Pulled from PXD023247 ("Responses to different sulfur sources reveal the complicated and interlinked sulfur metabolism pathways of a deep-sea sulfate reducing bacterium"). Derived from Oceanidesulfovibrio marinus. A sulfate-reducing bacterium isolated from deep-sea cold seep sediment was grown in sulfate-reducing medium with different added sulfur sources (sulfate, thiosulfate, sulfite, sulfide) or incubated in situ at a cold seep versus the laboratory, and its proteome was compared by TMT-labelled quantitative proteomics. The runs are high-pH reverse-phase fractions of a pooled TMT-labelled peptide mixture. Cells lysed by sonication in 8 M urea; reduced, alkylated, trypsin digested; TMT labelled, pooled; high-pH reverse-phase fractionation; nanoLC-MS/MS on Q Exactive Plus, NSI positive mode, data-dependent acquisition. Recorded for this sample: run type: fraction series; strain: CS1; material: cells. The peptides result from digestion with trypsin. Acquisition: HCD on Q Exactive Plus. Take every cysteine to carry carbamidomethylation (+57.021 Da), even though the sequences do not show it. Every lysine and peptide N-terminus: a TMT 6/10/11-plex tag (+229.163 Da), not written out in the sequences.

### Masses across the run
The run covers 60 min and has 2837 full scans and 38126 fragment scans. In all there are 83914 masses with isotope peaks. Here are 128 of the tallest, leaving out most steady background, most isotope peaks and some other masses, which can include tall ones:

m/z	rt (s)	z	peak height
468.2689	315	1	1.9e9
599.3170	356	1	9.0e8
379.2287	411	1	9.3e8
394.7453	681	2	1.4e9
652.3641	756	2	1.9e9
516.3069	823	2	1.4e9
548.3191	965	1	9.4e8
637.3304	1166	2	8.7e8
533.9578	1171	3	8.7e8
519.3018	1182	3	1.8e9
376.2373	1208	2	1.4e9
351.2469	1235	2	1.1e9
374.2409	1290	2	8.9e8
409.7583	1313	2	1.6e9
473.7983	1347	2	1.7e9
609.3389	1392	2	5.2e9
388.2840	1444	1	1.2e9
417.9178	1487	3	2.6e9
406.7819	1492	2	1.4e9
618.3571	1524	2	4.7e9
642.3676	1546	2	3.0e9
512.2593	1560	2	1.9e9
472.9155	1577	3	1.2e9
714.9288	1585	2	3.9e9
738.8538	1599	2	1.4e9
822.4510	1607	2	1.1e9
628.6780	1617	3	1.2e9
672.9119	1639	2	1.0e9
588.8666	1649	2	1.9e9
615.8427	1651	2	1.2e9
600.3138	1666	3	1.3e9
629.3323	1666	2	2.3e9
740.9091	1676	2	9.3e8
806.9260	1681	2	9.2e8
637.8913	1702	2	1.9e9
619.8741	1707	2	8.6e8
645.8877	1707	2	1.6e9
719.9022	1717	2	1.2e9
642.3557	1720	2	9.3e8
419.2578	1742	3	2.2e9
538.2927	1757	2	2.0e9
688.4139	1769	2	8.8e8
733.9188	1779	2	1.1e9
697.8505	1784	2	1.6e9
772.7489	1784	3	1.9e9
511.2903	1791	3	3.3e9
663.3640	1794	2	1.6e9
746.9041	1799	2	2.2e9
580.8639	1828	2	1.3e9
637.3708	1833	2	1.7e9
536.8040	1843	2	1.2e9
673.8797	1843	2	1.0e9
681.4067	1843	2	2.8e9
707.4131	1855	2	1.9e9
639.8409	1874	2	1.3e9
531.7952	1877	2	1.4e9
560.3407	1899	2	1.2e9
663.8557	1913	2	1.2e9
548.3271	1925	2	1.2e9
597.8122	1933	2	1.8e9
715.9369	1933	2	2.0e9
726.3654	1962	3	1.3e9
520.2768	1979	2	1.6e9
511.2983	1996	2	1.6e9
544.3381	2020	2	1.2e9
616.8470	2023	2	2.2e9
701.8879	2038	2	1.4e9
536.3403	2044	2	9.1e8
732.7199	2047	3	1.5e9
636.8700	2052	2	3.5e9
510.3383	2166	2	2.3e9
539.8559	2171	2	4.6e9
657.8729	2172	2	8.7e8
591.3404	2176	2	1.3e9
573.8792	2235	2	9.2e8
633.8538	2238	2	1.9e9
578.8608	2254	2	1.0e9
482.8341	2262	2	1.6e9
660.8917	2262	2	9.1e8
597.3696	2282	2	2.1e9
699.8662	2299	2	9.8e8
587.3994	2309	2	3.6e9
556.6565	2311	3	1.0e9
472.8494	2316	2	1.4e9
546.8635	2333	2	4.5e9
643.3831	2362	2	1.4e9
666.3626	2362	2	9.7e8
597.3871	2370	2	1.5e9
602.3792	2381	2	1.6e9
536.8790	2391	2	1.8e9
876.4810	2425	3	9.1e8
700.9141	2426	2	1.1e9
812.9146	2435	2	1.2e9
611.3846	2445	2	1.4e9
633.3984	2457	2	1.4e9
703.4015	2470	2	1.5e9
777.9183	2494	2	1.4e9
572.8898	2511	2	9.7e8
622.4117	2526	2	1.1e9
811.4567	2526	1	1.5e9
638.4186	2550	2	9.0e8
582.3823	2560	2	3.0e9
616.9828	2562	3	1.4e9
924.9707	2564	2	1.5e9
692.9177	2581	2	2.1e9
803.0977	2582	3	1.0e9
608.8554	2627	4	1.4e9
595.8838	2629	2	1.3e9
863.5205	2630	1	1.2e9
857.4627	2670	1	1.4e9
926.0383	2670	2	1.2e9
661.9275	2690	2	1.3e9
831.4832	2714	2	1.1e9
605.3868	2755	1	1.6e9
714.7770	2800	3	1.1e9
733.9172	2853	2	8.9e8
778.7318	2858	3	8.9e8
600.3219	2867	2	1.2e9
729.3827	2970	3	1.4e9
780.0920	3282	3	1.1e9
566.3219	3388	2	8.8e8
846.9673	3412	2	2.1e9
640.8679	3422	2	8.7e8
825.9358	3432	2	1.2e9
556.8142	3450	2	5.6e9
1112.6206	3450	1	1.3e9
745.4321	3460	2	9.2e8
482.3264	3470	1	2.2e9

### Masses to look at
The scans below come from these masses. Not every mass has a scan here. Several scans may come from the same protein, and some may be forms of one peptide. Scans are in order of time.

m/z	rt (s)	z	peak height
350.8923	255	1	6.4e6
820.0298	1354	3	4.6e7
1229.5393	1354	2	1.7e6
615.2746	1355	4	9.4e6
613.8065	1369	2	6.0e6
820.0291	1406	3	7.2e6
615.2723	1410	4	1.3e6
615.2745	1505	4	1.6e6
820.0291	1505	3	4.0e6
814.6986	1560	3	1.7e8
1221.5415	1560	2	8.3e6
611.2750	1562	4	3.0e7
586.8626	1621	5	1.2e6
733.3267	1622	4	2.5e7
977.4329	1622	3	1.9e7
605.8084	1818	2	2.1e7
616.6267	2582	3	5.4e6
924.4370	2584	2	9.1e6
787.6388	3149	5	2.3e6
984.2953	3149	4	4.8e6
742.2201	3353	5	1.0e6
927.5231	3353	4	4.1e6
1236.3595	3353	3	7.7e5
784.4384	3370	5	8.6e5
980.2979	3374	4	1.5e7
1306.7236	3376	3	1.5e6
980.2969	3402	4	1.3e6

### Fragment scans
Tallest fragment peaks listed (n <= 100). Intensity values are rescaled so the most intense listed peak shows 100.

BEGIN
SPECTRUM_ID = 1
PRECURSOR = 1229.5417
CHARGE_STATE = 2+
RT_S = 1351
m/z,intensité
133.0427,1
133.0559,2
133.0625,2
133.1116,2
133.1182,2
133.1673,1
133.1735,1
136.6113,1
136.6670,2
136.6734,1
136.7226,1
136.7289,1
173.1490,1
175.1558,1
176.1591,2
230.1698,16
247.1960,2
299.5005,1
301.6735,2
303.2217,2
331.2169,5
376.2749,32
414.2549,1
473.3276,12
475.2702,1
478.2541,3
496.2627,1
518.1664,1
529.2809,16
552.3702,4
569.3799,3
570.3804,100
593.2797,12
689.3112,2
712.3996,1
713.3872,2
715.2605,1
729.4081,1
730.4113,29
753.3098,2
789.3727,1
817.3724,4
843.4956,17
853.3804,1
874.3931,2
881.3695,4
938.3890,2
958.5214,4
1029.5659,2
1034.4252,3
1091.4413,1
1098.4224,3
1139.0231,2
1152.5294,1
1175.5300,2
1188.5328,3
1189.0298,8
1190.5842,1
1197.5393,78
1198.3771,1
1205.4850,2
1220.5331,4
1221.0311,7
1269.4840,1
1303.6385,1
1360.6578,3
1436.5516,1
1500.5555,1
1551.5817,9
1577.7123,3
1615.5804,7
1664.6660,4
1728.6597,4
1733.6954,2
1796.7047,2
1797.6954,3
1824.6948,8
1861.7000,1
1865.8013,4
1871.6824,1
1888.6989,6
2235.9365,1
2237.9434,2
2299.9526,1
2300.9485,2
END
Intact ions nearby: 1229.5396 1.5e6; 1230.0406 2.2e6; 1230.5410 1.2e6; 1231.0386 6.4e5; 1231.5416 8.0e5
Proposed peptide: TM(ox)DCQGCGNCADICPPK (confidence 99%)
Protein: Pyruvate:ferredoxin oxidoreductase (nifJ, A0ABX6NC80)
Fragment annotation:
* 133.0427 = immonium C(cam)
* 230.1698 = intact tag
* 303.2217 = a1
* 331.2169 = b1
* 376.2749 = y1
* 414.2549 = b2-CH4SO
* 473.3276 = y2
* 478.2541 = b2
* 529.2809 = b3-CH4SO
* 552.3702 = y3-H2O
* 570.3804 = y3
* 593.2797 = b3
* 689.3112 = b4-CH4SO
* 712.3996 = y4-H2O
* 713.3872 = y4-NH3
* 730.4113 = y4
* 753.3098 = b4
* 817.3724 = b5-CH4SO
* 843.4956 = y5
* 853.3804 = y13 2+
* 874.3931 = b6-CH4SO
* 881.3695 = b5
* 938.3890 = b6
* 958.5214 = y6
* 1029.5659 = y7
* 1034.4252 = b7-CH4SO
* 1091.4413 = b8-CH4SO
* 1098.4224 = b7
* 1197.5393 = p-CH4SO 2+
* 1205.4850 = b9-CH4SO
* 1220.5331 = p-H2O 2+
* 1221.0311 = p-NH3 2+
* 1269.4840 = b9
* 1303.6385 = y9
* 1360.6578 = y10
* 1436.5516 = b11-CH4SO
* 1500.5555 = b11
* 1551.5817 = b12-CH4SO
* 1577.7123 = y12
* 1615.5804 = b12
* 1664.6660 = b13-CH4SO
* 1728.6597 = b13
* 1824.6948 = b14-CH4SO
* 1865.8013 = y14
* 1871.6824 = b14-NH3
* 1888.6989 = b14

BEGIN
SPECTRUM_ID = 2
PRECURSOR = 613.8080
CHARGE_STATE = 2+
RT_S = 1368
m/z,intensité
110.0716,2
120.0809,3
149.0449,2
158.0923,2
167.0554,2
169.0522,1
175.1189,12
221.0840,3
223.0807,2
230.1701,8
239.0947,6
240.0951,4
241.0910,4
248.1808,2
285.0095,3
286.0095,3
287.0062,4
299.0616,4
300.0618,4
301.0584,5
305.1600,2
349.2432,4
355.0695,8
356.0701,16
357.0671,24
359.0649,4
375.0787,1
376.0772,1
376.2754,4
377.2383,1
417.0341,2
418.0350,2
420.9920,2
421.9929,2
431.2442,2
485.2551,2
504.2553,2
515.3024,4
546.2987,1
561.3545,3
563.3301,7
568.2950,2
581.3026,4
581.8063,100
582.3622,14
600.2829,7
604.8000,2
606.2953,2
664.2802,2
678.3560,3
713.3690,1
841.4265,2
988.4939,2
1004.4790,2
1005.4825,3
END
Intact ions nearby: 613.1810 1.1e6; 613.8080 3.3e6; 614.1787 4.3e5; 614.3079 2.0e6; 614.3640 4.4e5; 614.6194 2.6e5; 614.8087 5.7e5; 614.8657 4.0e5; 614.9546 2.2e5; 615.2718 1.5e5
Proposed peptide: GM(ox)DN(deam)LQFR (confidence 45%)
Protein: Pyruvate:ferredoxin oxidoreductase (nifJ, A0ABX6NC80), if the peptide is right
Fragment annotation:
* 120.0809 = immonium F
* 158.0923 = y1-NH3
* 175.1189 = y1
* 230.1701 = intact tag
* 305.1600 = y2-NH3
* 485.2551 = b3-CH4SO
* 546.2987 = y4-NH3
* 563.3301 = y4
* 581.8063 = p-CH4SO 2+
* 600.2829 = b4-CH4SO
* 604.8000 = p-H2O 2+
* 664.2802 = b4
* 678.3560 = y5
* 713.3690 = b5-CH4SO
* 841.4265 = b6-CH4SO
* 988.4939 = b7-CH4SO

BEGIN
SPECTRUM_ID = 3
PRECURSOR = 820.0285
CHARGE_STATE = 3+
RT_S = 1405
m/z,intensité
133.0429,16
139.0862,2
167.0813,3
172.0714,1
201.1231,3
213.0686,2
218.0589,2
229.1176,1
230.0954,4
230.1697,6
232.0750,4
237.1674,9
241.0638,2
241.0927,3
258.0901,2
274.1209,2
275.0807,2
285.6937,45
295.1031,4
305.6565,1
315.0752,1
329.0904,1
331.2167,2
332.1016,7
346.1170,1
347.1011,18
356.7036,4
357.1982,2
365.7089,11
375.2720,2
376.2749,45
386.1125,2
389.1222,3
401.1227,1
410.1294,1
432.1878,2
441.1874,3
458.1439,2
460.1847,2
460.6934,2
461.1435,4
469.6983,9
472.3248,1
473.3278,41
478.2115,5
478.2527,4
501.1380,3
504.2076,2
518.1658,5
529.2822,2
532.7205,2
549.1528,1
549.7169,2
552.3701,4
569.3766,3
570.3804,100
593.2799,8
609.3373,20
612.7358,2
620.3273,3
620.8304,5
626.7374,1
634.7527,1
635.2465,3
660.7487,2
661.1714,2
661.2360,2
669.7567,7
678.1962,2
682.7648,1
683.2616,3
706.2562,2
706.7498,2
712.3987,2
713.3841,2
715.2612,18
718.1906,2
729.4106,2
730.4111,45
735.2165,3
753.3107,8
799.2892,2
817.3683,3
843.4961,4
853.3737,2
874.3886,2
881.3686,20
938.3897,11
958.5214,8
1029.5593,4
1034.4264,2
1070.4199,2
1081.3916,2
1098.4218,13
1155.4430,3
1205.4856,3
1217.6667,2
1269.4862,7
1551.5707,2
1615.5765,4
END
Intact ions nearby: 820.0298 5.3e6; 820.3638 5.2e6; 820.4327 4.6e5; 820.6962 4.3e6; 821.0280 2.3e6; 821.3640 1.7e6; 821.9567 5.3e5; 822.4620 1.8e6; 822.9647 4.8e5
Same neutral mass as scan 1, in a different charge state. Shared peaks include that scan's b12, y1, y2, y3, y4, y5, y6 and y7.
Proposed peptide: TM(ox)DCQGCGNCADICPPK (confidence 99%)
Protein: Pyruvate:ferredoxin oxidoreductase (nifJ, A0ABX6NC80)
Fragment annotation:
* 133.0429 = immonium C(cam)
* 172.0714 = internal GN
* 201.1231 = internal DI-CO
* 218.0589 = internal GC
* 229.1176 = internal DI
* 230.0954 = internal CP-CO
* 230.1697 = intact tag
* 232.0750 = internal CA
* 237.1674 = y2 2+
* 258.0901 = internal CP
* 274.1209 = internal IC
* 275.0807 = internal NC
* 285.6937 = y3 2+
* 331.2167 = b1
* 332.1016 = internal CGN
* 346.1170 = internal CQG
* 347.1011 = internal CAD
* 357.1982 = y4-NH3 2+
* 365.7089 = y4 2+
* 376.2749 = y1
* 389.1222 = internal GCGN
* 460.1847 = internal CADI
* 461.1435 = internal DCQG
* 473.3278 = y2
* 478.2527 = b2
* 529.2822 = b3-CH4SO
* 552.3701 = y3-H2O
* 570.3804 = y3
* 593.2799 = b3
* 712.3987 = y4-H2O
* 713.3841 = y4-NH3
* 730.4111 = y4
* 753.3107 = b4
* 817.3683 = b5-CH4SO
* 843.4961 = y5
* 853.3737 = a5
* 874.3886 = b6-CH4SO
* 881.3686 = b5
* 938.3897 = b6
* 958.5214 = y6
* 1029.5593 = y7
* 1034.4264 = b7-CH4SO
* 1070.4199 = a7
* 1081.3916 = b7-NH3
* 1098.4218 = b7
* 1155.4430 = b8
* 1205.4856 = b9-CH4SO
* 1269.4862 = b9
* 1551.5707 = b12-CH4SO
* 1615.5765 = b12

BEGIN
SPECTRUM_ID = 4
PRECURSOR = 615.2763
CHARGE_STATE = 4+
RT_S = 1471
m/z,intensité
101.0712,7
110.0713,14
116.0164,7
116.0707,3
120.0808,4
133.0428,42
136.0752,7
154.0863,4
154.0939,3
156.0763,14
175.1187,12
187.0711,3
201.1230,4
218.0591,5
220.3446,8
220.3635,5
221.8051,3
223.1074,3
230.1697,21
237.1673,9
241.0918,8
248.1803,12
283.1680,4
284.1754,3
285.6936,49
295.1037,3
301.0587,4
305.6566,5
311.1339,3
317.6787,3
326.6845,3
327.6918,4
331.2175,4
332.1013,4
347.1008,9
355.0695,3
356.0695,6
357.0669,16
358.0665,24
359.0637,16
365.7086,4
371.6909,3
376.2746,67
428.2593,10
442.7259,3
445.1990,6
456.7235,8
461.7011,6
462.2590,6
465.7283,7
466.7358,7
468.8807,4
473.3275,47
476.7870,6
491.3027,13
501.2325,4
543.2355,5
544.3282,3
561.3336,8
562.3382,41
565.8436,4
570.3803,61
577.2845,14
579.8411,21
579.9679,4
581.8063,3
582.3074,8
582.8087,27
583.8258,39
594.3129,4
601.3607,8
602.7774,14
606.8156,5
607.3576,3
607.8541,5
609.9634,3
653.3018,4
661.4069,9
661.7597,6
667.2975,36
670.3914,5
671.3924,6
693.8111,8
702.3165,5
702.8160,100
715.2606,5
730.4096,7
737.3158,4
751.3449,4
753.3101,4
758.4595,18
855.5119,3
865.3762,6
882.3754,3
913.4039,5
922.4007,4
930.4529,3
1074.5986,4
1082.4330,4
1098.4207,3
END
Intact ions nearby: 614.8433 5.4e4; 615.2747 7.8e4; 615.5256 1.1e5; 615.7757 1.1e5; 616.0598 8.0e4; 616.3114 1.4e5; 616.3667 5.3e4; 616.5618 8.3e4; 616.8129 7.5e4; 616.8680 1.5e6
The same neutral mass as scan 1, in a different charge state, but 2 min later. Shared peaks include that scan's b1, b4, b7, y1, y2, y3 and y4.
Proposed peptide: TM(ox)DCQGCGNCADICPPK (confidence 70%)
Protein: Pyruvate:ferredoxin oxidoreductase (nifJ, A0ABX6NC80), if the peptide is right
Fragment annotation:
* 101.0712 = immonium Q
* 133.0428 = immonium C(cam)
* 230.1697 = intact tag
* 237.1673 = y2 2+
* 285.6936 = y3 2+
* 331.2175 = b1
* 332.1013 = internal CGN
* 347.1008 = internal CAD
* 365.7086 = y4 2+
* 376.2746 = y1
* 473.3275 = y2
* 570.3803 = y3
* 730.4096 = y4
* 753.3101 = b4
* 1098.4207 = b7

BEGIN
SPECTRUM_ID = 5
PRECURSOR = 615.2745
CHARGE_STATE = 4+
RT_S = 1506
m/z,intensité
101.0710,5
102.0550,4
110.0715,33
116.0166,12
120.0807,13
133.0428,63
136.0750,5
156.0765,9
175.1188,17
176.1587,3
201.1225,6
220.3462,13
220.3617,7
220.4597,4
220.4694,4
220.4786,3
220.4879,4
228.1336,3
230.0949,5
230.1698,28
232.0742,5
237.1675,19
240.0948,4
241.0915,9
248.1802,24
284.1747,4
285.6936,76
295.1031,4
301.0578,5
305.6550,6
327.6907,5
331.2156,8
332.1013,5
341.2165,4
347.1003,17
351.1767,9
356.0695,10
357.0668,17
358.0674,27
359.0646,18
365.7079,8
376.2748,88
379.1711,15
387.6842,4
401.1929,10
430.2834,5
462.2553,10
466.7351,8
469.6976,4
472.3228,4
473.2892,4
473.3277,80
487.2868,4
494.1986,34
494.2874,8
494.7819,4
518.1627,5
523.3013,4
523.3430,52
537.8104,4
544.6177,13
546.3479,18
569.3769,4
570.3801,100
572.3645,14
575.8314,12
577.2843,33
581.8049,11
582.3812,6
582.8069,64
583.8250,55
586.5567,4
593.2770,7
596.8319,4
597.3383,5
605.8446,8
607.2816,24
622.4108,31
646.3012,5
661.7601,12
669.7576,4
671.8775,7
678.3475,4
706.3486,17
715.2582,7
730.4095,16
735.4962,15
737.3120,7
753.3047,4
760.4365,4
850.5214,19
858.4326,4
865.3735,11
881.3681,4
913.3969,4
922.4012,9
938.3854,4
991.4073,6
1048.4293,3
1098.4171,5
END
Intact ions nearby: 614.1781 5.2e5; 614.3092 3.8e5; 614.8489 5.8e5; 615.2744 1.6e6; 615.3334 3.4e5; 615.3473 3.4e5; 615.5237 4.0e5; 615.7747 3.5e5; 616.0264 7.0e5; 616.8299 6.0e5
The same neutral mass as scan 1, at another charge, but 3 min later. The peaks in common include scan 1's b4, b5, b6, b7, y1, y2, y3 and y4.
Proposed peptide: TM(ox)DCQGCGNCADICPPK (confidence 99%)
Protein: Pyruvate:ferredoxin oxidoreductase (nifJ, A0ABX6NC80)
Fragment annotation:
* 101.0710 = immonium Q
* 133.0428 = immonium C(cam)
* 230.1698 = intact tag
* 237.1675 = y2 2+
* 285.6936 = y3 2+
* 331.2156 = b1
* 332.1013 = internal CGN
* 347.1003 = internal CAD
* 365.7079 = y4 2+
* 376.2748 = y1
* 473.3277 = y2
* 570.3801 = y3
* 593.2770 = b3
* 730.4095 = y4
* 753.3047 = b4
* 881.3681 = b5
* 938.3854 = b6
* 1098.4171 = b7

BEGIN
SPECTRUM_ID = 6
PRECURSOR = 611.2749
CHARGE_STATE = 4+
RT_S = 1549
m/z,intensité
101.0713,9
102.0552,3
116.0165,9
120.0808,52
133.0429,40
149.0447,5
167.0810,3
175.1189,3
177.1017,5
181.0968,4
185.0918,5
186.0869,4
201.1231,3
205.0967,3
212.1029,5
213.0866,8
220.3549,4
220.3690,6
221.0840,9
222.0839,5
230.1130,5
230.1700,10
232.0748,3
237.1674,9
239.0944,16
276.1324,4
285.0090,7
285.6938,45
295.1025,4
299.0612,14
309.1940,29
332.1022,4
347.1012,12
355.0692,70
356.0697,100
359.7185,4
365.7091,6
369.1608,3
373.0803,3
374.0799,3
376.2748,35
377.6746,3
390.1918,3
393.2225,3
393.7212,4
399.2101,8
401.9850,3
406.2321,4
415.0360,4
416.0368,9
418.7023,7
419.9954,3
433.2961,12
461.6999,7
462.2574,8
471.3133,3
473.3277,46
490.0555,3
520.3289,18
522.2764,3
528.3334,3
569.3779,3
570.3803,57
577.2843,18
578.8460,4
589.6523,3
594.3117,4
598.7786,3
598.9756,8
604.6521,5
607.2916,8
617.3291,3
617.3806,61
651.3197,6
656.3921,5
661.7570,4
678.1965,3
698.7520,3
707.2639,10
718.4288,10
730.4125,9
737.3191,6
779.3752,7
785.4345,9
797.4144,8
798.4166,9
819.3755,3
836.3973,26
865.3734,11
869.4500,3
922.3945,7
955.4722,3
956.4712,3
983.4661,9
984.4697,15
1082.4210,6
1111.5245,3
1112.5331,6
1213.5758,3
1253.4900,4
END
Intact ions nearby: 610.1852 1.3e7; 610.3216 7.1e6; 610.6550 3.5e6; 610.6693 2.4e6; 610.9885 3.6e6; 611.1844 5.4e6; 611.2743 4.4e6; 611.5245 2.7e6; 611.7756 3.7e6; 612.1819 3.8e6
Relative to scan 3, this peptide measures about 15.99 Da lighter. Recurring here: that scan's y1, y2, y2 2+, y3, y3 2+, y4 and y4 2+. Moved by the same mass: scan 3's b2 to 462.2574, b3 to 577.2843, b4 to 737.3191, b5 to 865.3734, b6 to 922.3945.
Proposed peptide: TMDCQGCGNCADICPPK (confidence 99%)
Protein: Pyruvate:ferredoxin oxidoreductase (nifJ, A0ABX6NC80)
Fragment annotation:
* 101.0713 = immonium Q
* 133.0429 = immonium C(cam)
* 230.1700 = intact tag
* 237.1674 = y2 2+
* 285.6938 = y3 2+
* 332.1022 = internal CGN
* 347.1012 = internal CAD
* 365.7091 = y4 2+
* 376.2748 = y1
* 462.2574 = b2
* 473.3277 = y2
* 570.3803 = y3
* 577.2843 = b3
* 730.4125 = y4
* 737.3191 = b4
* 865.3734 = b5
* 922.3945 = b6
* 1082.4210 = b7
* 1253.4900 = b9

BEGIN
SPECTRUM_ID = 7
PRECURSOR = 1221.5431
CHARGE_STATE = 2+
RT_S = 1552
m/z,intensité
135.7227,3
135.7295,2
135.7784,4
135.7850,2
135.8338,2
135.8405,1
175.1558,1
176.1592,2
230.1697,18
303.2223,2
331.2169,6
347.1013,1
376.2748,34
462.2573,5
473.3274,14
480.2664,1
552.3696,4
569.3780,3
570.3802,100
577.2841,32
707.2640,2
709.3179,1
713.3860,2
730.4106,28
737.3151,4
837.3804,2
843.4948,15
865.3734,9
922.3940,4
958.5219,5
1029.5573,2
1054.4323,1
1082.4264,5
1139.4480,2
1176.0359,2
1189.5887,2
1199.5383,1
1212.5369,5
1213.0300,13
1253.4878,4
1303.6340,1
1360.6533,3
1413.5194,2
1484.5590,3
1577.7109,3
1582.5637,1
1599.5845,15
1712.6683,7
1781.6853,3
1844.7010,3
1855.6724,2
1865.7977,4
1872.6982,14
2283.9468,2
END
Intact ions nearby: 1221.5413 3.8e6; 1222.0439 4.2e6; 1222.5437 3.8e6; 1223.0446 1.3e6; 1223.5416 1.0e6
Same neutral mass as scan 6, at another charge and at about the same time. Shared peaks include that scan's b5, b6, b7, b9, y1, y2, y3 and y4.
Proposed peptide: TMDCQGCGNCADICPPK (confidence 99%)
Protein: Pyruvate:ferredoxin oxidoreductase (nifJ, A0ABX6NC80)
Fragment annotation:
* 230.1697 = intact tag
* 303.2223 = a1
* 331.2169 = b1
* 347.1013 = internal CAD
* 376.2748 = y1
* 462.2573 = b2
* 473.3274 = y2
* 552.3696 = y3-H2O
* 570.3802 = y3
* 577.2841 = b3
* 709.3179 = a4
* 713.3860 = y4-NH3
* 730.4106 = y4
* 737.3151 = b4
* 837.3804 = a5
* 843.4948 = y5
* 865.3734 = b5
* 922.3940 = b6
* 958.5219 = y6
* 1029.5573 = y7
* 1054.4323 = a7
* 1082.4264 = b7
* 1139.4480 = b8
* 1189.5887 = y8
* 1212.5369 = p-H2O 2+
* 1213.0300 = p-NH3 2+
* 1253.4878 = b9
* 1303.6340 = y9
* 1360.6533 = y10
* 1413.5194 = b10
* 1484.5590 = b11
* 1577.7109 = y12
* 1582.5637 = b12-NH3
* 1599.5845 = b12
* 1712.6683 = b13
* 1844.7010 = a14
* 1855.6724 = b14-NH3
* 1865.7977 = y14
* 1872.6982 = b14

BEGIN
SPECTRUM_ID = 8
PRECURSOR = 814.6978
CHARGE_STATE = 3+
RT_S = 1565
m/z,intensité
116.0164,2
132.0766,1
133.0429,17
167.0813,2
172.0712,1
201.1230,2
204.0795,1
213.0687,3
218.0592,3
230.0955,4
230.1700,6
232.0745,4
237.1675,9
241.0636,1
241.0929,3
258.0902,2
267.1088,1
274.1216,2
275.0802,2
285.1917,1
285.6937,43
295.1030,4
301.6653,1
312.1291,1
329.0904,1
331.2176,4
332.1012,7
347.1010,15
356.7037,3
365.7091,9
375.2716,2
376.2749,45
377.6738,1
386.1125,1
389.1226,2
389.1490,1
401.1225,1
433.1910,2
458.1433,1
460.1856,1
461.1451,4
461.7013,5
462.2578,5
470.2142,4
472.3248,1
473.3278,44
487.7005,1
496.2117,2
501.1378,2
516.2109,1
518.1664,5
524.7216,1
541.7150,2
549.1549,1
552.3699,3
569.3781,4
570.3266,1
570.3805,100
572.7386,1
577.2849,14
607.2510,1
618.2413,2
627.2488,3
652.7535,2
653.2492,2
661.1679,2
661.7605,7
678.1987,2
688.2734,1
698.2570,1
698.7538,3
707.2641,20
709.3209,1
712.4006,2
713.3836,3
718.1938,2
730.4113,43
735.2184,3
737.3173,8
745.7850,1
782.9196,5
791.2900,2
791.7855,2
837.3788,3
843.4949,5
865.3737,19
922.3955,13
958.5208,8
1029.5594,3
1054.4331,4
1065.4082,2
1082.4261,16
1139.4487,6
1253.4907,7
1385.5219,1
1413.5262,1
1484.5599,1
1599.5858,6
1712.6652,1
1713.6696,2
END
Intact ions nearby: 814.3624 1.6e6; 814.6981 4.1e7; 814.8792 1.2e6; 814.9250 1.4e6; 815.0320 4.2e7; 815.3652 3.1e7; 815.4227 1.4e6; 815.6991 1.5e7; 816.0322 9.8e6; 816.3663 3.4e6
Same neutral mass as scan 7, in a different charge state and at about the same time. The peaks in common include that scan's b13, y1, y2, y3, y4, y5, y6 and y7.
Proposed peptide: TMDCQGCGNCADICPPK (confidence 99%)
Protein: Pyruvate:ferredoxin oxidoreductase (nifJ, A0ABX6NC80)
Fragment annotation:
* 133.0429 = immonium C(cam)
* 172.0712 = internal GN
* 204.0795 = internal CA-CO
* 218.0592 = internal GC
* 230.0955 = internal CP-CO
* 230.1700 = intact tag
* 232.0745 = internal CA
* 237.1675 = y2 2+
* 258.0902 = internal CP
* 274.1216 = internal IC
* 275.0802 = internal NC
* 285.6937 = y3 2+
* 331.2176 = b1
* 332.1012 = internal CGN
* 347.1010 = internal CAD
* 365.7091 = y4 2+
* 376.2749 = y1
* 389.1226 = internal GCGN
* 389.1490 = internal DIC
* 460.1856 = internal CADI
* 461.1451 = internal DCQG
* 462.2578 = b2
* 473.3278 = y2
* 552.3699 = y3-H2O
* 570.3805 = y3
* 577.2849 = b3
* 709.3209 = a4
* 712.4006 = y4-H2O
* 713.3836 = y4-NH3
* 730.4113 = y4
* 737.3173 = b4
* 837.3788 = a5
* 843.4949 = y5
* 865.3737 = b5
* 922.3955 = b6
* 958.5208 = y6
* 1029.5594 = y7
* 1054.4331 = a7
* 1065.4082 = b7-NH3
* 1082.4261 = b7
* 1139.4487 = b8
* 1253.4907 = b9
* 1385.5219 = a10
* 1413.5262 = b10
* 1484.5599 = b11
* 1599.5858 = b12
* 1712.6652 = b13
* 1713.6696 = b13 13C

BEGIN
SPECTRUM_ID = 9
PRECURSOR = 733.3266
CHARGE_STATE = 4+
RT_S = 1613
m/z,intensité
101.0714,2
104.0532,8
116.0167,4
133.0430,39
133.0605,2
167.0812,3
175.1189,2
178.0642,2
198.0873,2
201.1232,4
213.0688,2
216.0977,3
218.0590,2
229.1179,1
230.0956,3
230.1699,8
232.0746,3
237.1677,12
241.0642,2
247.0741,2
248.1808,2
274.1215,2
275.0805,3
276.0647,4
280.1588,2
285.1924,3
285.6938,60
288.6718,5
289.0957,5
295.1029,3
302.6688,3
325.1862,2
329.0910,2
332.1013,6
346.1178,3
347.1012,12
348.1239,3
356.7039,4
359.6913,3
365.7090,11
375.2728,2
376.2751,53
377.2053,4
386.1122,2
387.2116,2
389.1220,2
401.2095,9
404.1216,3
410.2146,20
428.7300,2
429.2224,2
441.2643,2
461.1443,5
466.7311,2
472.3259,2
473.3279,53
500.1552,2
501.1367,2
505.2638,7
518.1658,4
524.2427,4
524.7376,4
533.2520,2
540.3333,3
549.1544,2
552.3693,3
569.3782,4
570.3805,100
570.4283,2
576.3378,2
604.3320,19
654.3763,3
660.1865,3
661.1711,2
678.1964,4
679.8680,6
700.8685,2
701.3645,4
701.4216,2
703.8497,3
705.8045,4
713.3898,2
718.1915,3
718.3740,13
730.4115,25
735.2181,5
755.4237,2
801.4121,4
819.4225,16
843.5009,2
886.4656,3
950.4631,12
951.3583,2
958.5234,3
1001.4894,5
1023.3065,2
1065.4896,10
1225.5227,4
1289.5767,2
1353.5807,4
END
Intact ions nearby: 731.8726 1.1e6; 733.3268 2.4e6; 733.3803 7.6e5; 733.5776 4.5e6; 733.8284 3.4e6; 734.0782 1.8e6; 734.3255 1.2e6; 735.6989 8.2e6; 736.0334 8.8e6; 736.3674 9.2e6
Relative to scan 5, this peptide measures about 472.21 Da heavier. The peaks in common include that scan's y1, y2, y2 2+, y3, y3 2+, y4 and y4 2+. Moved by the same mass: scan 5's b3 to 1065.4896 (b7 here), b4 to 1225.5227 (b8 here), b5 to 1353.5807 (b9 here).
Proposed peptide: M(ox)QVNTMDCQGCGNCADICPPK (confidence 99%)
Protein: Pyruvate:ferredoxin oxidoreductase (nifJ, A0ABX6NC80)
Fragment annotation:
* 101.0714 = immonium Q
* 104.0532 = immonium M
* 133.0430 = immonium C(cam)
* 198.0873 = internal NT-H2O
* 201.1232 = internal DI-CO
* 216.0977 = internal NT
* 218.0590 = internal GC
* 229.1179 = internal DI
* 230.1699 = intact tag
* 232.0746 = internal CA
* 237.1677 = y2 2+
* 247.0741 = internal MD
* 274.1215 = internal IC
* 275.0805 = internal NC
* 276.0647 = internal DC
* 285.6938 = y3 2+
* 289.0957 = internal CQ
* 332.1013 = internal CGN
* 346.1178 = internal CQG
* 347.1012 = internal CAD
* 348.1239 = internal TMD
* 365.7090 = y4 2+
* 376.2751 = y1
* 377.2053 = b1
* 389.1220 = internal GCGN
* 404.1216 = internal DCQ
* 441.2643 = b2-CH4SO
* 461.1443 = internal DCQG
* 473.3279 = y2
* 505.2638 = b2
* 540.3333 = b3-CH4SO
* 552.3693 = y3-H2O
* 570.3805 = y3
* 576.3378 = a3
* 604.3320 = b3
* 654.3763 = b4-CH4SO
* 713.3898 = y4-NH3
* 718.3740 = b4
* 730.4115 = y4
* 755.4237 = b5-CH4SO
* 801.4121 = b5-H2O
* 819.4225 = b5
* 843.5009 = y5
* 886.4656 = b6-CH4SO
* 950.4631 = b6
* 958.5234 = y6
* 1001.4894 = b7-CH4SO
* 1065.4896 = b7
* 1225.5227 = b8
* 1289.5767 = b9-CH4SO
* 1353.5807 = b9

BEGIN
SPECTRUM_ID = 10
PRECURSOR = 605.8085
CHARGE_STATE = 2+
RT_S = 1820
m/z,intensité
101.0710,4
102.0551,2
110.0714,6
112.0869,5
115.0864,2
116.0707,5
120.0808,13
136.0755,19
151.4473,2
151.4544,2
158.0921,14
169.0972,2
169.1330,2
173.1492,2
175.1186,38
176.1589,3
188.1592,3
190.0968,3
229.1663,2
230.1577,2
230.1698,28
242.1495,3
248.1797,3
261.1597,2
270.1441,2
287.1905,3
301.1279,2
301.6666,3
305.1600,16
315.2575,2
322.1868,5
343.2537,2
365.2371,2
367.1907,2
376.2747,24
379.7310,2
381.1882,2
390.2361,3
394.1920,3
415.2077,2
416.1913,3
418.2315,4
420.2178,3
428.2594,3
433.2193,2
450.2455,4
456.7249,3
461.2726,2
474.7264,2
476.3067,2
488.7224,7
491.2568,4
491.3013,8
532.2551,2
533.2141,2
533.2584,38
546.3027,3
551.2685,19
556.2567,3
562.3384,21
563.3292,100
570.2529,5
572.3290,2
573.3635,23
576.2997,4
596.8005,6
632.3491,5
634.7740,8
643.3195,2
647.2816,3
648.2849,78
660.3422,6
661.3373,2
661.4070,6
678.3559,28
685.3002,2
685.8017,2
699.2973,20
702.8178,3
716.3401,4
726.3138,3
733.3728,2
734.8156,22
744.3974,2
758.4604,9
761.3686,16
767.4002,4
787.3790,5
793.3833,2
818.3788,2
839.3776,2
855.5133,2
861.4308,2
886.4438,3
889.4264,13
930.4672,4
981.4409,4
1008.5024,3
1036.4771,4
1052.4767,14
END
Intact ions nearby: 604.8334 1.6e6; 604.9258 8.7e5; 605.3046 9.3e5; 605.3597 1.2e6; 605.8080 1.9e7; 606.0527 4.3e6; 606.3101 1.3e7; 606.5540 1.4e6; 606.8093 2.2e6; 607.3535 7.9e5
Proposed peptide: GMDN(deam)LQFR (confidence 99%)
Protein: Pyruvate:ferredoxin oxidoreductase (nifJ, A0ABX6NC80)
Fragment annotation:
* 101.0710 = immonium Q
* 112.0869 = immonium R-NH3
* 120.0808 = immonium F
* 158.0921 = y1-NH3
* 175.1186 = y1
* 230.1698 = intact tag
* 242.1495 = internal LQ
* 287.1905 = b1
* 305.1600 = y2-NH3
* 322.1868 = y2
* 390.2361 = a2
* 418.2315 = b2
* 433.2193 = y3-NH3
* 450.2455 = y3
* 533.2584 = b3
* 546.3027 = y4-NH3
* 563.3292 = y4
* 596.8005 = p-H2O 2+
* 648.2849 = b4
* 678.3559 = y5
* 733.3728 = a5
* 761.3686 = b5
* 793.3833 = y6
* 861.4308 = a6
* 889.4264 = b6

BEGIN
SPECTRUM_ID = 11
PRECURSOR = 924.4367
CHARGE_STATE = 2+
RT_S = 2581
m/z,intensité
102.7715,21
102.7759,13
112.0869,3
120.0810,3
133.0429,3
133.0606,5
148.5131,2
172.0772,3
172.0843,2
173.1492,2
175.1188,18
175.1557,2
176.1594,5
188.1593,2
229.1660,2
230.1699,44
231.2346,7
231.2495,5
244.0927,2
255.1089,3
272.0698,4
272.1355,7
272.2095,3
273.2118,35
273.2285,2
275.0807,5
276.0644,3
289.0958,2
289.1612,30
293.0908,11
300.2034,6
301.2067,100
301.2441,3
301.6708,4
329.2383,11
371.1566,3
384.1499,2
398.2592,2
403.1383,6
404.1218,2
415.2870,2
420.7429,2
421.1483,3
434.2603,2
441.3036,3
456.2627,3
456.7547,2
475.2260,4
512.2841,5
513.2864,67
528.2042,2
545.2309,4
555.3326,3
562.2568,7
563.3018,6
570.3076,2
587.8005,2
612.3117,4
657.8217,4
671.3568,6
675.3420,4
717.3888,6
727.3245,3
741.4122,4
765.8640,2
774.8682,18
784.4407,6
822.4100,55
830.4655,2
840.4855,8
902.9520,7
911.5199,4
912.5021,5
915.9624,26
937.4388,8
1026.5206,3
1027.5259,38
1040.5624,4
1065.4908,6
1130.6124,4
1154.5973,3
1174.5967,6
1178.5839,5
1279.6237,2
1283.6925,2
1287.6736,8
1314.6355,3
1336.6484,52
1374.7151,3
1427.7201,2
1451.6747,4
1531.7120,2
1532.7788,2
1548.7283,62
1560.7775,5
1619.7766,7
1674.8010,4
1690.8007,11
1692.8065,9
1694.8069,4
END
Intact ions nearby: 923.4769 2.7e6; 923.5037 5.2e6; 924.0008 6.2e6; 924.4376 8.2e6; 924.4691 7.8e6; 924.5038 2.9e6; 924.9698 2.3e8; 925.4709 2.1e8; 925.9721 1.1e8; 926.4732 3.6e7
Proposed peptide: VPEWVAENCIQCN (confidence 90%)
Protein: Pyruvate:ferredoxin oxidoreductase (nifJ, A0ABX6NC80)
Fragment annotation:
* 133.0429 = immonium C(cam)
* 133.0606 = y1
* 230.1699 = intact tag
* 275.0807 = y2-H2O
* 276.0644 = y2-NH3
* 293.0908 = y2
* 301.2441 = a1
* 329.2383 = b1
* 403.1383 = y3-H2O
* 404.1218 = y3-NH3
* 421.1483 = y3
* 555.3326 = b3
* 741.4122 = b4
* 840.4855 = b5
* 911.5199 = b6
* 1040.5624 = b7
* 1154.5973 = b8
* 1314.6355 = b9
* 1427.7201 = b10

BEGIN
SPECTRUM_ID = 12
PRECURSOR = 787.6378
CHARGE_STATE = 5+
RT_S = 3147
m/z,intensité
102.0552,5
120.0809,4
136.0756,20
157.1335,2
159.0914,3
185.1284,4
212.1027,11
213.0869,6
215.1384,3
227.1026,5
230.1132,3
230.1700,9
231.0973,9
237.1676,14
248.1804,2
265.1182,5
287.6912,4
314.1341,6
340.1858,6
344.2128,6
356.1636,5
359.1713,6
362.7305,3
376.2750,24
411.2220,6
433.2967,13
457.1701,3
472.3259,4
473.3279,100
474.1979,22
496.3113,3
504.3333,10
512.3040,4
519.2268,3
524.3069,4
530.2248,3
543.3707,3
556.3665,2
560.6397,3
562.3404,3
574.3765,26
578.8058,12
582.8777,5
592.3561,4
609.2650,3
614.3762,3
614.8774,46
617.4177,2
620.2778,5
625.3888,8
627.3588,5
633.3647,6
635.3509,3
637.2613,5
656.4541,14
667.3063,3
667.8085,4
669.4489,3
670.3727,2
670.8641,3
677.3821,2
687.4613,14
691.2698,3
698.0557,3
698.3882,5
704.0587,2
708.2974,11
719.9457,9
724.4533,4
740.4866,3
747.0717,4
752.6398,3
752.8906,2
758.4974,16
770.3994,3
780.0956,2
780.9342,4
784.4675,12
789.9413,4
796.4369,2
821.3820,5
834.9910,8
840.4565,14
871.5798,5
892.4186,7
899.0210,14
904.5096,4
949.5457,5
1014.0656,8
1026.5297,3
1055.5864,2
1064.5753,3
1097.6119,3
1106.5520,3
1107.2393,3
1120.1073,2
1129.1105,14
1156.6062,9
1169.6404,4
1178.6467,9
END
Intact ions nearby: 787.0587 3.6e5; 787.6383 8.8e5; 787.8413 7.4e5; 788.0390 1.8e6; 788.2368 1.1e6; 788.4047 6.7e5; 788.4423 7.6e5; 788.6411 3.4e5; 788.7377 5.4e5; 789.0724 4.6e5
Proposed peptide: NPALVM(ox)KPIETQTETEVPNFDYAIALTPK (confidence 99%)
Protein: Pyruvate:ferredoxin oxidoreductase (nifJ, A0ABX6NC80)
Fragment annotation:
* 102.0552 = immonium E
* 120.0809 = immonium F
* 136.0756 = immonium Y
* 157.1335 = internal AL-CO
* 185.1284 = internal AL
* 212.1027 = internal PN
* 213.0869 = internal ET-H2O
* 215.1384 = internal LT
* 230.1132 = internal TQ
* 230.1700 = intact tag
* 231.0973 = internal ET
* 237.1676 = y2 2+
* 287.6912 = y3 2+
* 340.1858 = internal PIE
* 344.2128 = b1
* 359.1713 = internal PNF
* 376.2750 = y1
* 473.3279 = y2
* 474.1979 = internal PNFD
* 512.3040 = b3
* 556.3665 = y3-H2O
* 574.3765 = y3
* 614.8774 = b7 2+
* 625.3888 = b4
* 637.2613 = internal PNFDY
* 669.4489 = y4-H2O
* 687.4613 = y4
* 708.2974 = internal PNFDYA
* 719.9457 = b9 2+
* 724.4533 = b5
* 740.4866 = y5-H2O
* 758.4974 = y5
* 780.9342 = y12-H2O 2+
* 784.4675 = b10 2+
* 789.9413 = y12 2+
* 834.9910 = b11 2+
* 871.5798 = y6
* 899.0210 = b12 2+
* 949.5457 = b13 2+
* 1014.0656 = b14 2+
* 1055.5864 = b15-H2O 2+
* 1120.1073 = b16-H2O 2+
* 1129.1105 = b16 2+
* 1169.6404 = b17-H2O 2+
* 1178.6467 = b17 2+

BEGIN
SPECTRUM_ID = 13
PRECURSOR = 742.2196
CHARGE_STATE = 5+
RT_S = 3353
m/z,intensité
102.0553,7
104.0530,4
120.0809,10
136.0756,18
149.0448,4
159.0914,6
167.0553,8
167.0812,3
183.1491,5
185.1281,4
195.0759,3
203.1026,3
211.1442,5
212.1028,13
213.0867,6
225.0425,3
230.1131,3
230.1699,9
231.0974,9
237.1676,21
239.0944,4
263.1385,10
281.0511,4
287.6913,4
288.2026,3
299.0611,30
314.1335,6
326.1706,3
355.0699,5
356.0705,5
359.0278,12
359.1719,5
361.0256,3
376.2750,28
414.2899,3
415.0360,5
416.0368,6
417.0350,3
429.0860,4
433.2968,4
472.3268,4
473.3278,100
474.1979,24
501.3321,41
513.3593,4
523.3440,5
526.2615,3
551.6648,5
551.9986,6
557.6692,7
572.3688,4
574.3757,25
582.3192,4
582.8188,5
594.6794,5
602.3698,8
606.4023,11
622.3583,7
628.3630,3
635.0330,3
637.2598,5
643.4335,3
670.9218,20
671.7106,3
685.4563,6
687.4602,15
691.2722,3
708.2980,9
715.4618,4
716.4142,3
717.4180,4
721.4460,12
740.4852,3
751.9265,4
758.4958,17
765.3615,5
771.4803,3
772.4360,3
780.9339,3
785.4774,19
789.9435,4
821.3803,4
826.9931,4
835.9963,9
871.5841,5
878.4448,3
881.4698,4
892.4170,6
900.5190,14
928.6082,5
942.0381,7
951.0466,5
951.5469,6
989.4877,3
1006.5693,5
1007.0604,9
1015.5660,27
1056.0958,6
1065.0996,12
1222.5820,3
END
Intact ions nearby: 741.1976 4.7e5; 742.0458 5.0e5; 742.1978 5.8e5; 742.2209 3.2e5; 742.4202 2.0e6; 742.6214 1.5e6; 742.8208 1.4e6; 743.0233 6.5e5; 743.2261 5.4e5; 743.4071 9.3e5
Relative to scan 12, this peptide measures about 227.09 Da lighter. Shared peaks include that scan's y2, y2 2+, y3, y3 2+, y4, y5, y6 and y12 2+. Shifted by that mass, divided by the ion's charge: scan 12's b7 2+ to 501.3321 (b5 2+ here), b9 2+ to 606.4023 (b7 2+ here), b10 2+ to 670.9218 (b8 2+ here), b11 2+ to 721.4460 (b9 2+ here), b12 2+ to 785.4774 (b10 2+ here).
Proposed peptide: ALVMKPIETQTETEVPNFDYAIALTPK (confidence 99%)
Protein: Pyruvate:ferredoxin oxidoreductase (nifJ, A0ABX6NC80)
Fragment annotation:
* 102.0553 = immonium E
* 104.0530 = immonium M
* 120.0809 = immonium F
* 136.0756 = immonium Y
* 183.1491 = internal PI-CO
* 185.1281 = internal AI
* 203.1026 = internal ET-CO
* 211.1442 = internal PI
* 212.1028 = internal PN
* 213.0867 = internal ET-H2O
* 230.1131 = internal TQ
* 230.1699 = intact tag
* 231.0974 = internal ET
* 237.1676 = y2 2+
* 287.6913 = y3 2+
* 326.1706 = internal EVP
* 359.1719 = internal PNF
* 376.2750 = y1
* 414.2899 = b2
* 473.3278 = y2
* 474.1979 = internal PNFD
* 501.3321 = b5 2+
* 513.3593 = b3
* 574.3757 = y3
* 606.4023 = b7 2+
* 637.2598 = internal PNFDY
* 670.9218 = b8 2+
* 687.4602 = y4
* 708.2980 = internal PNFDYA
* 721.4460 = b9 2+
* 740.4852 = y5-H2O
* 758.4958 = y5
* 780.9339 = y12-H2O 2+
* 785.4774 = b10 2+
* 789.9435 = y12 2+
* 826.9931 = b11-H2O 2+
* 835.9963 = b11 2+
* 871.5841 = y6
* 900.5190 = b12 2+
* 942.0381 = b13-H2O 2+
* 951.0466 = b13 2+
* 951.5469 = b13 2+ 13C
* 1007.0604 = b14-NH3 2+
* 1015.5660 = b14 2+
* 1056.0958 = b15-H2O 2+
* 1065.0996 = b15 2+

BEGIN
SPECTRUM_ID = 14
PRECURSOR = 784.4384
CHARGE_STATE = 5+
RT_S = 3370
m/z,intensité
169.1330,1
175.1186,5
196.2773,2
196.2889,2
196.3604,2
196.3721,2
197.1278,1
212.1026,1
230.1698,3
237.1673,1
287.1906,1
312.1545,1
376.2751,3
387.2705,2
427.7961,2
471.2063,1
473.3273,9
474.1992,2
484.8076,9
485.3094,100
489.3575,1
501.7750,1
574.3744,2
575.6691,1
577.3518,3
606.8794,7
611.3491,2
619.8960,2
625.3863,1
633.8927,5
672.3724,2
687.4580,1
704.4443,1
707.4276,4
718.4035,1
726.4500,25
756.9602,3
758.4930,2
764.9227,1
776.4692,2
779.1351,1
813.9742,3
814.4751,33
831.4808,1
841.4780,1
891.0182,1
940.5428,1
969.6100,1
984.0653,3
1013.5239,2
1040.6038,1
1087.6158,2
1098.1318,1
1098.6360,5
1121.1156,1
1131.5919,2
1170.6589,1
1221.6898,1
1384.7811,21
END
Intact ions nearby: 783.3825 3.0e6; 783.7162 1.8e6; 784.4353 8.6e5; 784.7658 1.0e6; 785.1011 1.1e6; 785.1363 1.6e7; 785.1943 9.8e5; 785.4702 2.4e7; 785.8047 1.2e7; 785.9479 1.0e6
Relative to scan 12, the neutral mass is about 16.00 Da lighter. The peaks in common include scan 12's b4, y1, y2, y2 2+, y3, y4 and y5. Moved by the same mass, divided by the ion's charge: that scan's b7 2+ to 606.8794, b10 2+ to 776.4692, b12 2+ to 891.0182, b16 2+ to 1121.1156.
Proposed peptide: NPALVMKPIETQTETEVPNFDYAIALTPK (confidence 90%)
Protein: Pyruvate:ferredoxin oxidoreductase (nifJ, A0ABX6NC80)
Fragment annotation:
* 230.1698 = intact tag
* 237.1673 = y2 2+
* 376.2751 = y1
* 473.3273 = y2
* 574.3744 = y3
* 606.8794 = b7 2+
* 625.3863 = b4
* 687.4580 = y4
* 707.4276 = b5-NH3
* 758.4930 = y5
* 776.4692 = b10 2+
* 891.0182 = b12 2+
* 1121.1156 = b16 2+
Looks chimeric with: GPLKDPSIFVDPIELVR, 3+, precursor 785.14. Ions: y1 175.1186, y3 387.2705, y6 726.4500, y7 841.4780, y8 940.5428, b5 969.6100, y9 1087.6158, y12 1384.7811

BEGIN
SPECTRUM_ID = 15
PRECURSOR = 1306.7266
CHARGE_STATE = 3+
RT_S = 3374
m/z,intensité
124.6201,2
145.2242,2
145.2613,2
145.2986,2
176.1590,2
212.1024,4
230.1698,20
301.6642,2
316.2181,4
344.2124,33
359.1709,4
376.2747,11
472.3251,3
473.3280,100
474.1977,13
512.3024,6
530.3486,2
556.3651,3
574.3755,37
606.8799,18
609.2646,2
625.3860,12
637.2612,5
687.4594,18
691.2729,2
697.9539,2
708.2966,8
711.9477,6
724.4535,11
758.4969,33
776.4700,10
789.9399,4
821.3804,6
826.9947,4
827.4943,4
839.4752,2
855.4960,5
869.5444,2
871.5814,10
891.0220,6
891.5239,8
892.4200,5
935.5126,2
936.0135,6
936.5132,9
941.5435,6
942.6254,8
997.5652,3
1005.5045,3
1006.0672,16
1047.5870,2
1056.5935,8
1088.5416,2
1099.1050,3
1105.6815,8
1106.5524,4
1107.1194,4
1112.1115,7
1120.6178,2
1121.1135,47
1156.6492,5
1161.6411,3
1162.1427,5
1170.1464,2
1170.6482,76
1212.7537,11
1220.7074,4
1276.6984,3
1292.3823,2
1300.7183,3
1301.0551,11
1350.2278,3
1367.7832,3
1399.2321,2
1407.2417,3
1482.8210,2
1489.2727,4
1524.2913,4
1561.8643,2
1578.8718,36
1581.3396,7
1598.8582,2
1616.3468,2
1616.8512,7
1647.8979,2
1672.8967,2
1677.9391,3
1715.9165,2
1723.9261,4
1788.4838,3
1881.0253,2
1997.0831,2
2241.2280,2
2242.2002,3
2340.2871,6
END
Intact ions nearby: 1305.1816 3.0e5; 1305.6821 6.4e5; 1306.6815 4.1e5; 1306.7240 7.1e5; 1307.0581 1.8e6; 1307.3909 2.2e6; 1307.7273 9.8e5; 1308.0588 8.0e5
The same neutral mass as scan 14, in a different charge state and at about the same time. Shared peaks include that scan's b10 2+, b12 2+, b16 2+, y1, y2, y3, y4 and y5.
Proposed peptide: NPALVMKPIETQTETEVPNFDYAIALTPK (confidence 99%)
Protein: Pyruvate:ferredoxin oxidoreductase (nifJ, A0ABX6NC80)
Fragment annotation:
* 212.1024 = internal PN
* 230.1698 = intact tag
* 316.2181 = a1
* 344.2124 = b1
* 359.1709 = internal PNF
* 376.2747 = y1
* 473.3280 = y2
* 474.1977 = internal PNFD
* 512.3024 = b3
* 556.3651 = y3-H2O
* 574.3755 = y3
* 606.8799 = b7 2+
* 625.3860 = b4
* 637.2612 = internal PNFDY
* 687.4594 = y4
* 708.2966 = internal PNFDYA
* 711.9477 = b9 2+
* 724.4535 = b5
* 758.4969 = y5
* 776.4700 = b10 2+
* 789.9399 = y12 2+
* 826.9947 = b11 2+
* 827.4943 = b11 2+ 13C
* 839.4752 = y13 2+
* 855.4960 = b6
* 869.5444 = internal PALVMK
* 871.5814 = y6
* 891.0220 = b12 2+
* 891.5239 = b12 2+ 13C
* 941.5435 = b13 2+
* 942.6254 = y7
* 1006.0672 = b14 2+
* 1047.5870 = b15-H2O 2+
* 1056.5935 = b15 2+
* 1105.6815 = y8
* 1112.1115 = b16-H2O 2+
* 1121.1135 = b16 2+
* 1161.6411 = b17-H2O 2+
* 1162.1427 = b17-NH3 2+
* 1170.6482 = b17 2+
* 1212.7537 = b7
* 1220.7074 = y9
* 1300.7183 = p-H2O 3+
* 1301.0551 = p-NH3 3+
* 1367.7832 = y10
* 1407.2417 = b21 2+
* 1524.2913 = b23 2+
* 1578.8718 = y12
* 1616.3468 = b25 2+
* 1672.8967 = b26 2+
* 1677.9391 = y13
* 2241.2280 = b16
* 2340.2871 = b17

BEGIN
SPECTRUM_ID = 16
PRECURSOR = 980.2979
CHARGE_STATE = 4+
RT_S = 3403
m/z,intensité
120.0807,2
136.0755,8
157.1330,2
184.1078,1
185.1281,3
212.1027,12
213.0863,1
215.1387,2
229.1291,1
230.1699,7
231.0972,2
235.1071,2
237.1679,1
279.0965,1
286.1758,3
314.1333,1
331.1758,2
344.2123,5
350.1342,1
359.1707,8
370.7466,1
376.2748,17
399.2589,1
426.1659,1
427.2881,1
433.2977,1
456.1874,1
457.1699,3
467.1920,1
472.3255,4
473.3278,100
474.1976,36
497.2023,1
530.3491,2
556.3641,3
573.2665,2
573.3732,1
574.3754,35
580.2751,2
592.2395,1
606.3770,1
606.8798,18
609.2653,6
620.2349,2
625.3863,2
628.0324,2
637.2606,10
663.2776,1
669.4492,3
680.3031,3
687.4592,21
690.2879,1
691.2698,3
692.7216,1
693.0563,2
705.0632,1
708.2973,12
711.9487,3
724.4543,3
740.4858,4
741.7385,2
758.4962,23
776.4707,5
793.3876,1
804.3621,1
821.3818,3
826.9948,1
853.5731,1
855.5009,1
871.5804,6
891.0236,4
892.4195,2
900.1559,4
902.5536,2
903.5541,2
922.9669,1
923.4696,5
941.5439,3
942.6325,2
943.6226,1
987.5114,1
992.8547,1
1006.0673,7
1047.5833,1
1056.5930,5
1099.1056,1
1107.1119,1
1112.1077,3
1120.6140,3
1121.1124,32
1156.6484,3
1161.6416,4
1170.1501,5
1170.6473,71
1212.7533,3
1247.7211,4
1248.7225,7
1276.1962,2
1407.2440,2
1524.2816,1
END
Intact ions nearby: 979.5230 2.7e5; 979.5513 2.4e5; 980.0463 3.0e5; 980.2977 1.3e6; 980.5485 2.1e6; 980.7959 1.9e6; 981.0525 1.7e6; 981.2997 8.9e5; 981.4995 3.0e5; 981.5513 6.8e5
Same neutral mass as scan 15, in a different charge state and at about the same time. The peaks in common include scan 15's b21 2+, b23 2+, y1, y2, y3, y4, y5 and y6.
Proposed peptide: NPALVMKPIETQTETEVPNFDYAIALTPK (confidence 99%)
Protein: Pyruvate:ferredoxin oxidoreductase (nifJ, A0ABX6NC80)
Fragment annotation:
* 120.0807 = immonium F
* 136.0755 = immonium Y
* 157.1330 = internal AL-CO
* 184.1078 = internal PN-CO
* 185.1281 = internal AL
* 212.1027 = internal PN
* 213.0863 = internal ET-H2O
* 215.1387 = internal LT
* 230.1699 = intact tag
* 231.0972 = internal ET
* 235.1071 = internal YA
* 237.1679 = y2 2+
* 279.0965 = internal DY
* 286.1758 = internal ALT
* 344.2123 = b1
* 350.1342 = internal DYA
* 359.1707 = internal PNF
* 370.7466 = y5-H2O 2+
* 376.2748 = y1
* 399.2589 = internal IALT
* 426.1659 = internal FDY
* 427.2881 = y6-H2O 2+
* 473.3278 = y2
* 474.1976 = internal PNFD
* 497.2023 = internal FDYA
* 556.3641 = y3-H2O
* 574.3754 = y3
* 606.8798 = b7 2+
* 625.3863 = b4
* 637.2606 = internal PNFDY
* 669.4492 = y4-H2O
* 687.4592 = y4
* 708.2973 = internal PNFDYA
* 711.9487 = b9 2+
* 724.4543 = b5
* 740.4858 = y5-H2O
* 758.4962 = y5
* 776.4707 = b10 2+
* 826.9948 = b11 2+
* 853.5731 = y6-H2O
* 855.5009 = b6
* 871.5804 = y6
* 891.0236 = b12 2+
* 941.5439 = b13 2+
* 1006.0673 = b14 2+
* 1047.5833 = b15-H2O 2+
* 1056.5930 = b15 2+
* 1112.1077 = b16-H2O 2+
* 1121.1124 = b16 2+
* 1161.6416 = b17-H2O 2+
* 1170.6473 = b17 2+
* 1212.7533 = b7
* 1276.1962 = b19 2+
* 1407.2440 = b21 2+
* 1524.2816 = b23 2+

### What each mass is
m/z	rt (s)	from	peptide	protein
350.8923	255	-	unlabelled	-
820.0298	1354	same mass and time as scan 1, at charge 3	TM(ox)DCQGCGNCADICPPK	nifJ
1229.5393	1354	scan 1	TM(ox)DCQGCGNCADICPPK	nifJ
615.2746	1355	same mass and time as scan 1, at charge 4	TM(ox)DCQGCGNCADICPPK	nifJ
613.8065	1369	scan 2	GM(ox)DN(deam)LQFR (only a guess)	nifJ, if the peptide is right
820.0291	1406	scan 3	TM(ox)DCQGCGNCADICPPK	nifJ
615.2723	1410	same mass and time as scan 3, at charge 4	TM(ox)DCQGCGNCADICPPK	nifJ
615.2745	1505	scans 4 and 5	TM(ox)DCQGCGNCADICPPK	nifJ
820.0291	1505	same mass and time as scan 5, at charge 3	TM(ox)DCQGCGNCADICPPK	nifJ
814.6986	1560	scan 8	TMDCQGCGNCADICPPK	nifJ
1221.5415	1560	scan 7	TMDCQGCGNCADICPPK	nifJ
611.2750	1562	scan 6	TMDCQGCGNCADICPPK	nifJ
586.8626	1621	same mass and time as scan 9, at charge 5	M(ox)QVNTMDCQGCGNCADICPPK	nifJ
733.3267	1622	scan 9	M(ox)QVNTMDCQGCGNCADICPPK	nifJ
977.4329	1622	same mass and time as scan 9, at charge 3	M(ox)QVNTMDCQGCGNCADICPPK	nifJ
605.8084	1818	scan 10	GMDN(deam)LQFR	nifJ
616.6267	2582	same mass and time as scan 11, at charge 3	VPEWVAENCIQCN	nifJ
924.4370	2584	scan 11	VPEWVAENCIQCN	nifJ
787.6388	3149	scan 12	NPALVM(ox)KPIETQTETEVPNFDYAIALTPK	nifJ
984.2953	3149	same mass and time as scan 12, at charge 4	NPALVM(ox)KPIETQTETEVPNFDYAIALTPK	nifJ
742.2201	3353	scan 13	ALVMKPIETQTETEVPNFDYAIALTPK	nifJ
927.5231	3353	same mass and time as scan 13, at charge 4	ALVMKPIETQTETEVPNFDYAIALTPK	nifJ
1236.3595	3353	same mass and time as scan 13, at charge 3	ALVMKPIETQTETEVPNFDYAIALTPK	nifJ
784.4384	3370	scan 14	NPALVMKPIETQTETEVPNFDYAIALTPK	nifJ
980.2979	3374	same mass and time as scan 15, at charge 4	NPALVMKPIETQTETEVPNFDYAIALTPK	nifJ
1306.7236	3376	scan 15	NPALVMKPIETQTETEVPNFDYAIALTPK	nifJ
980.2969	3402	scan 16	NPALVMKPIETQTETEVPNFDYAIALTPK	nifJ

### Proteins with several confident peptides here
- Scans 1, 3, 5, 6, 7, 8, 9, 10, 11, 12, 13, 14, 15 and 16: 6 peptides of Pyruvate:ferredoxin oxidoreductase (nifJ, A0ABX6NC80). These scans cover residues 678-690 and 727-784 of its 1219 residues. Scans 2 and 4 may belong here too.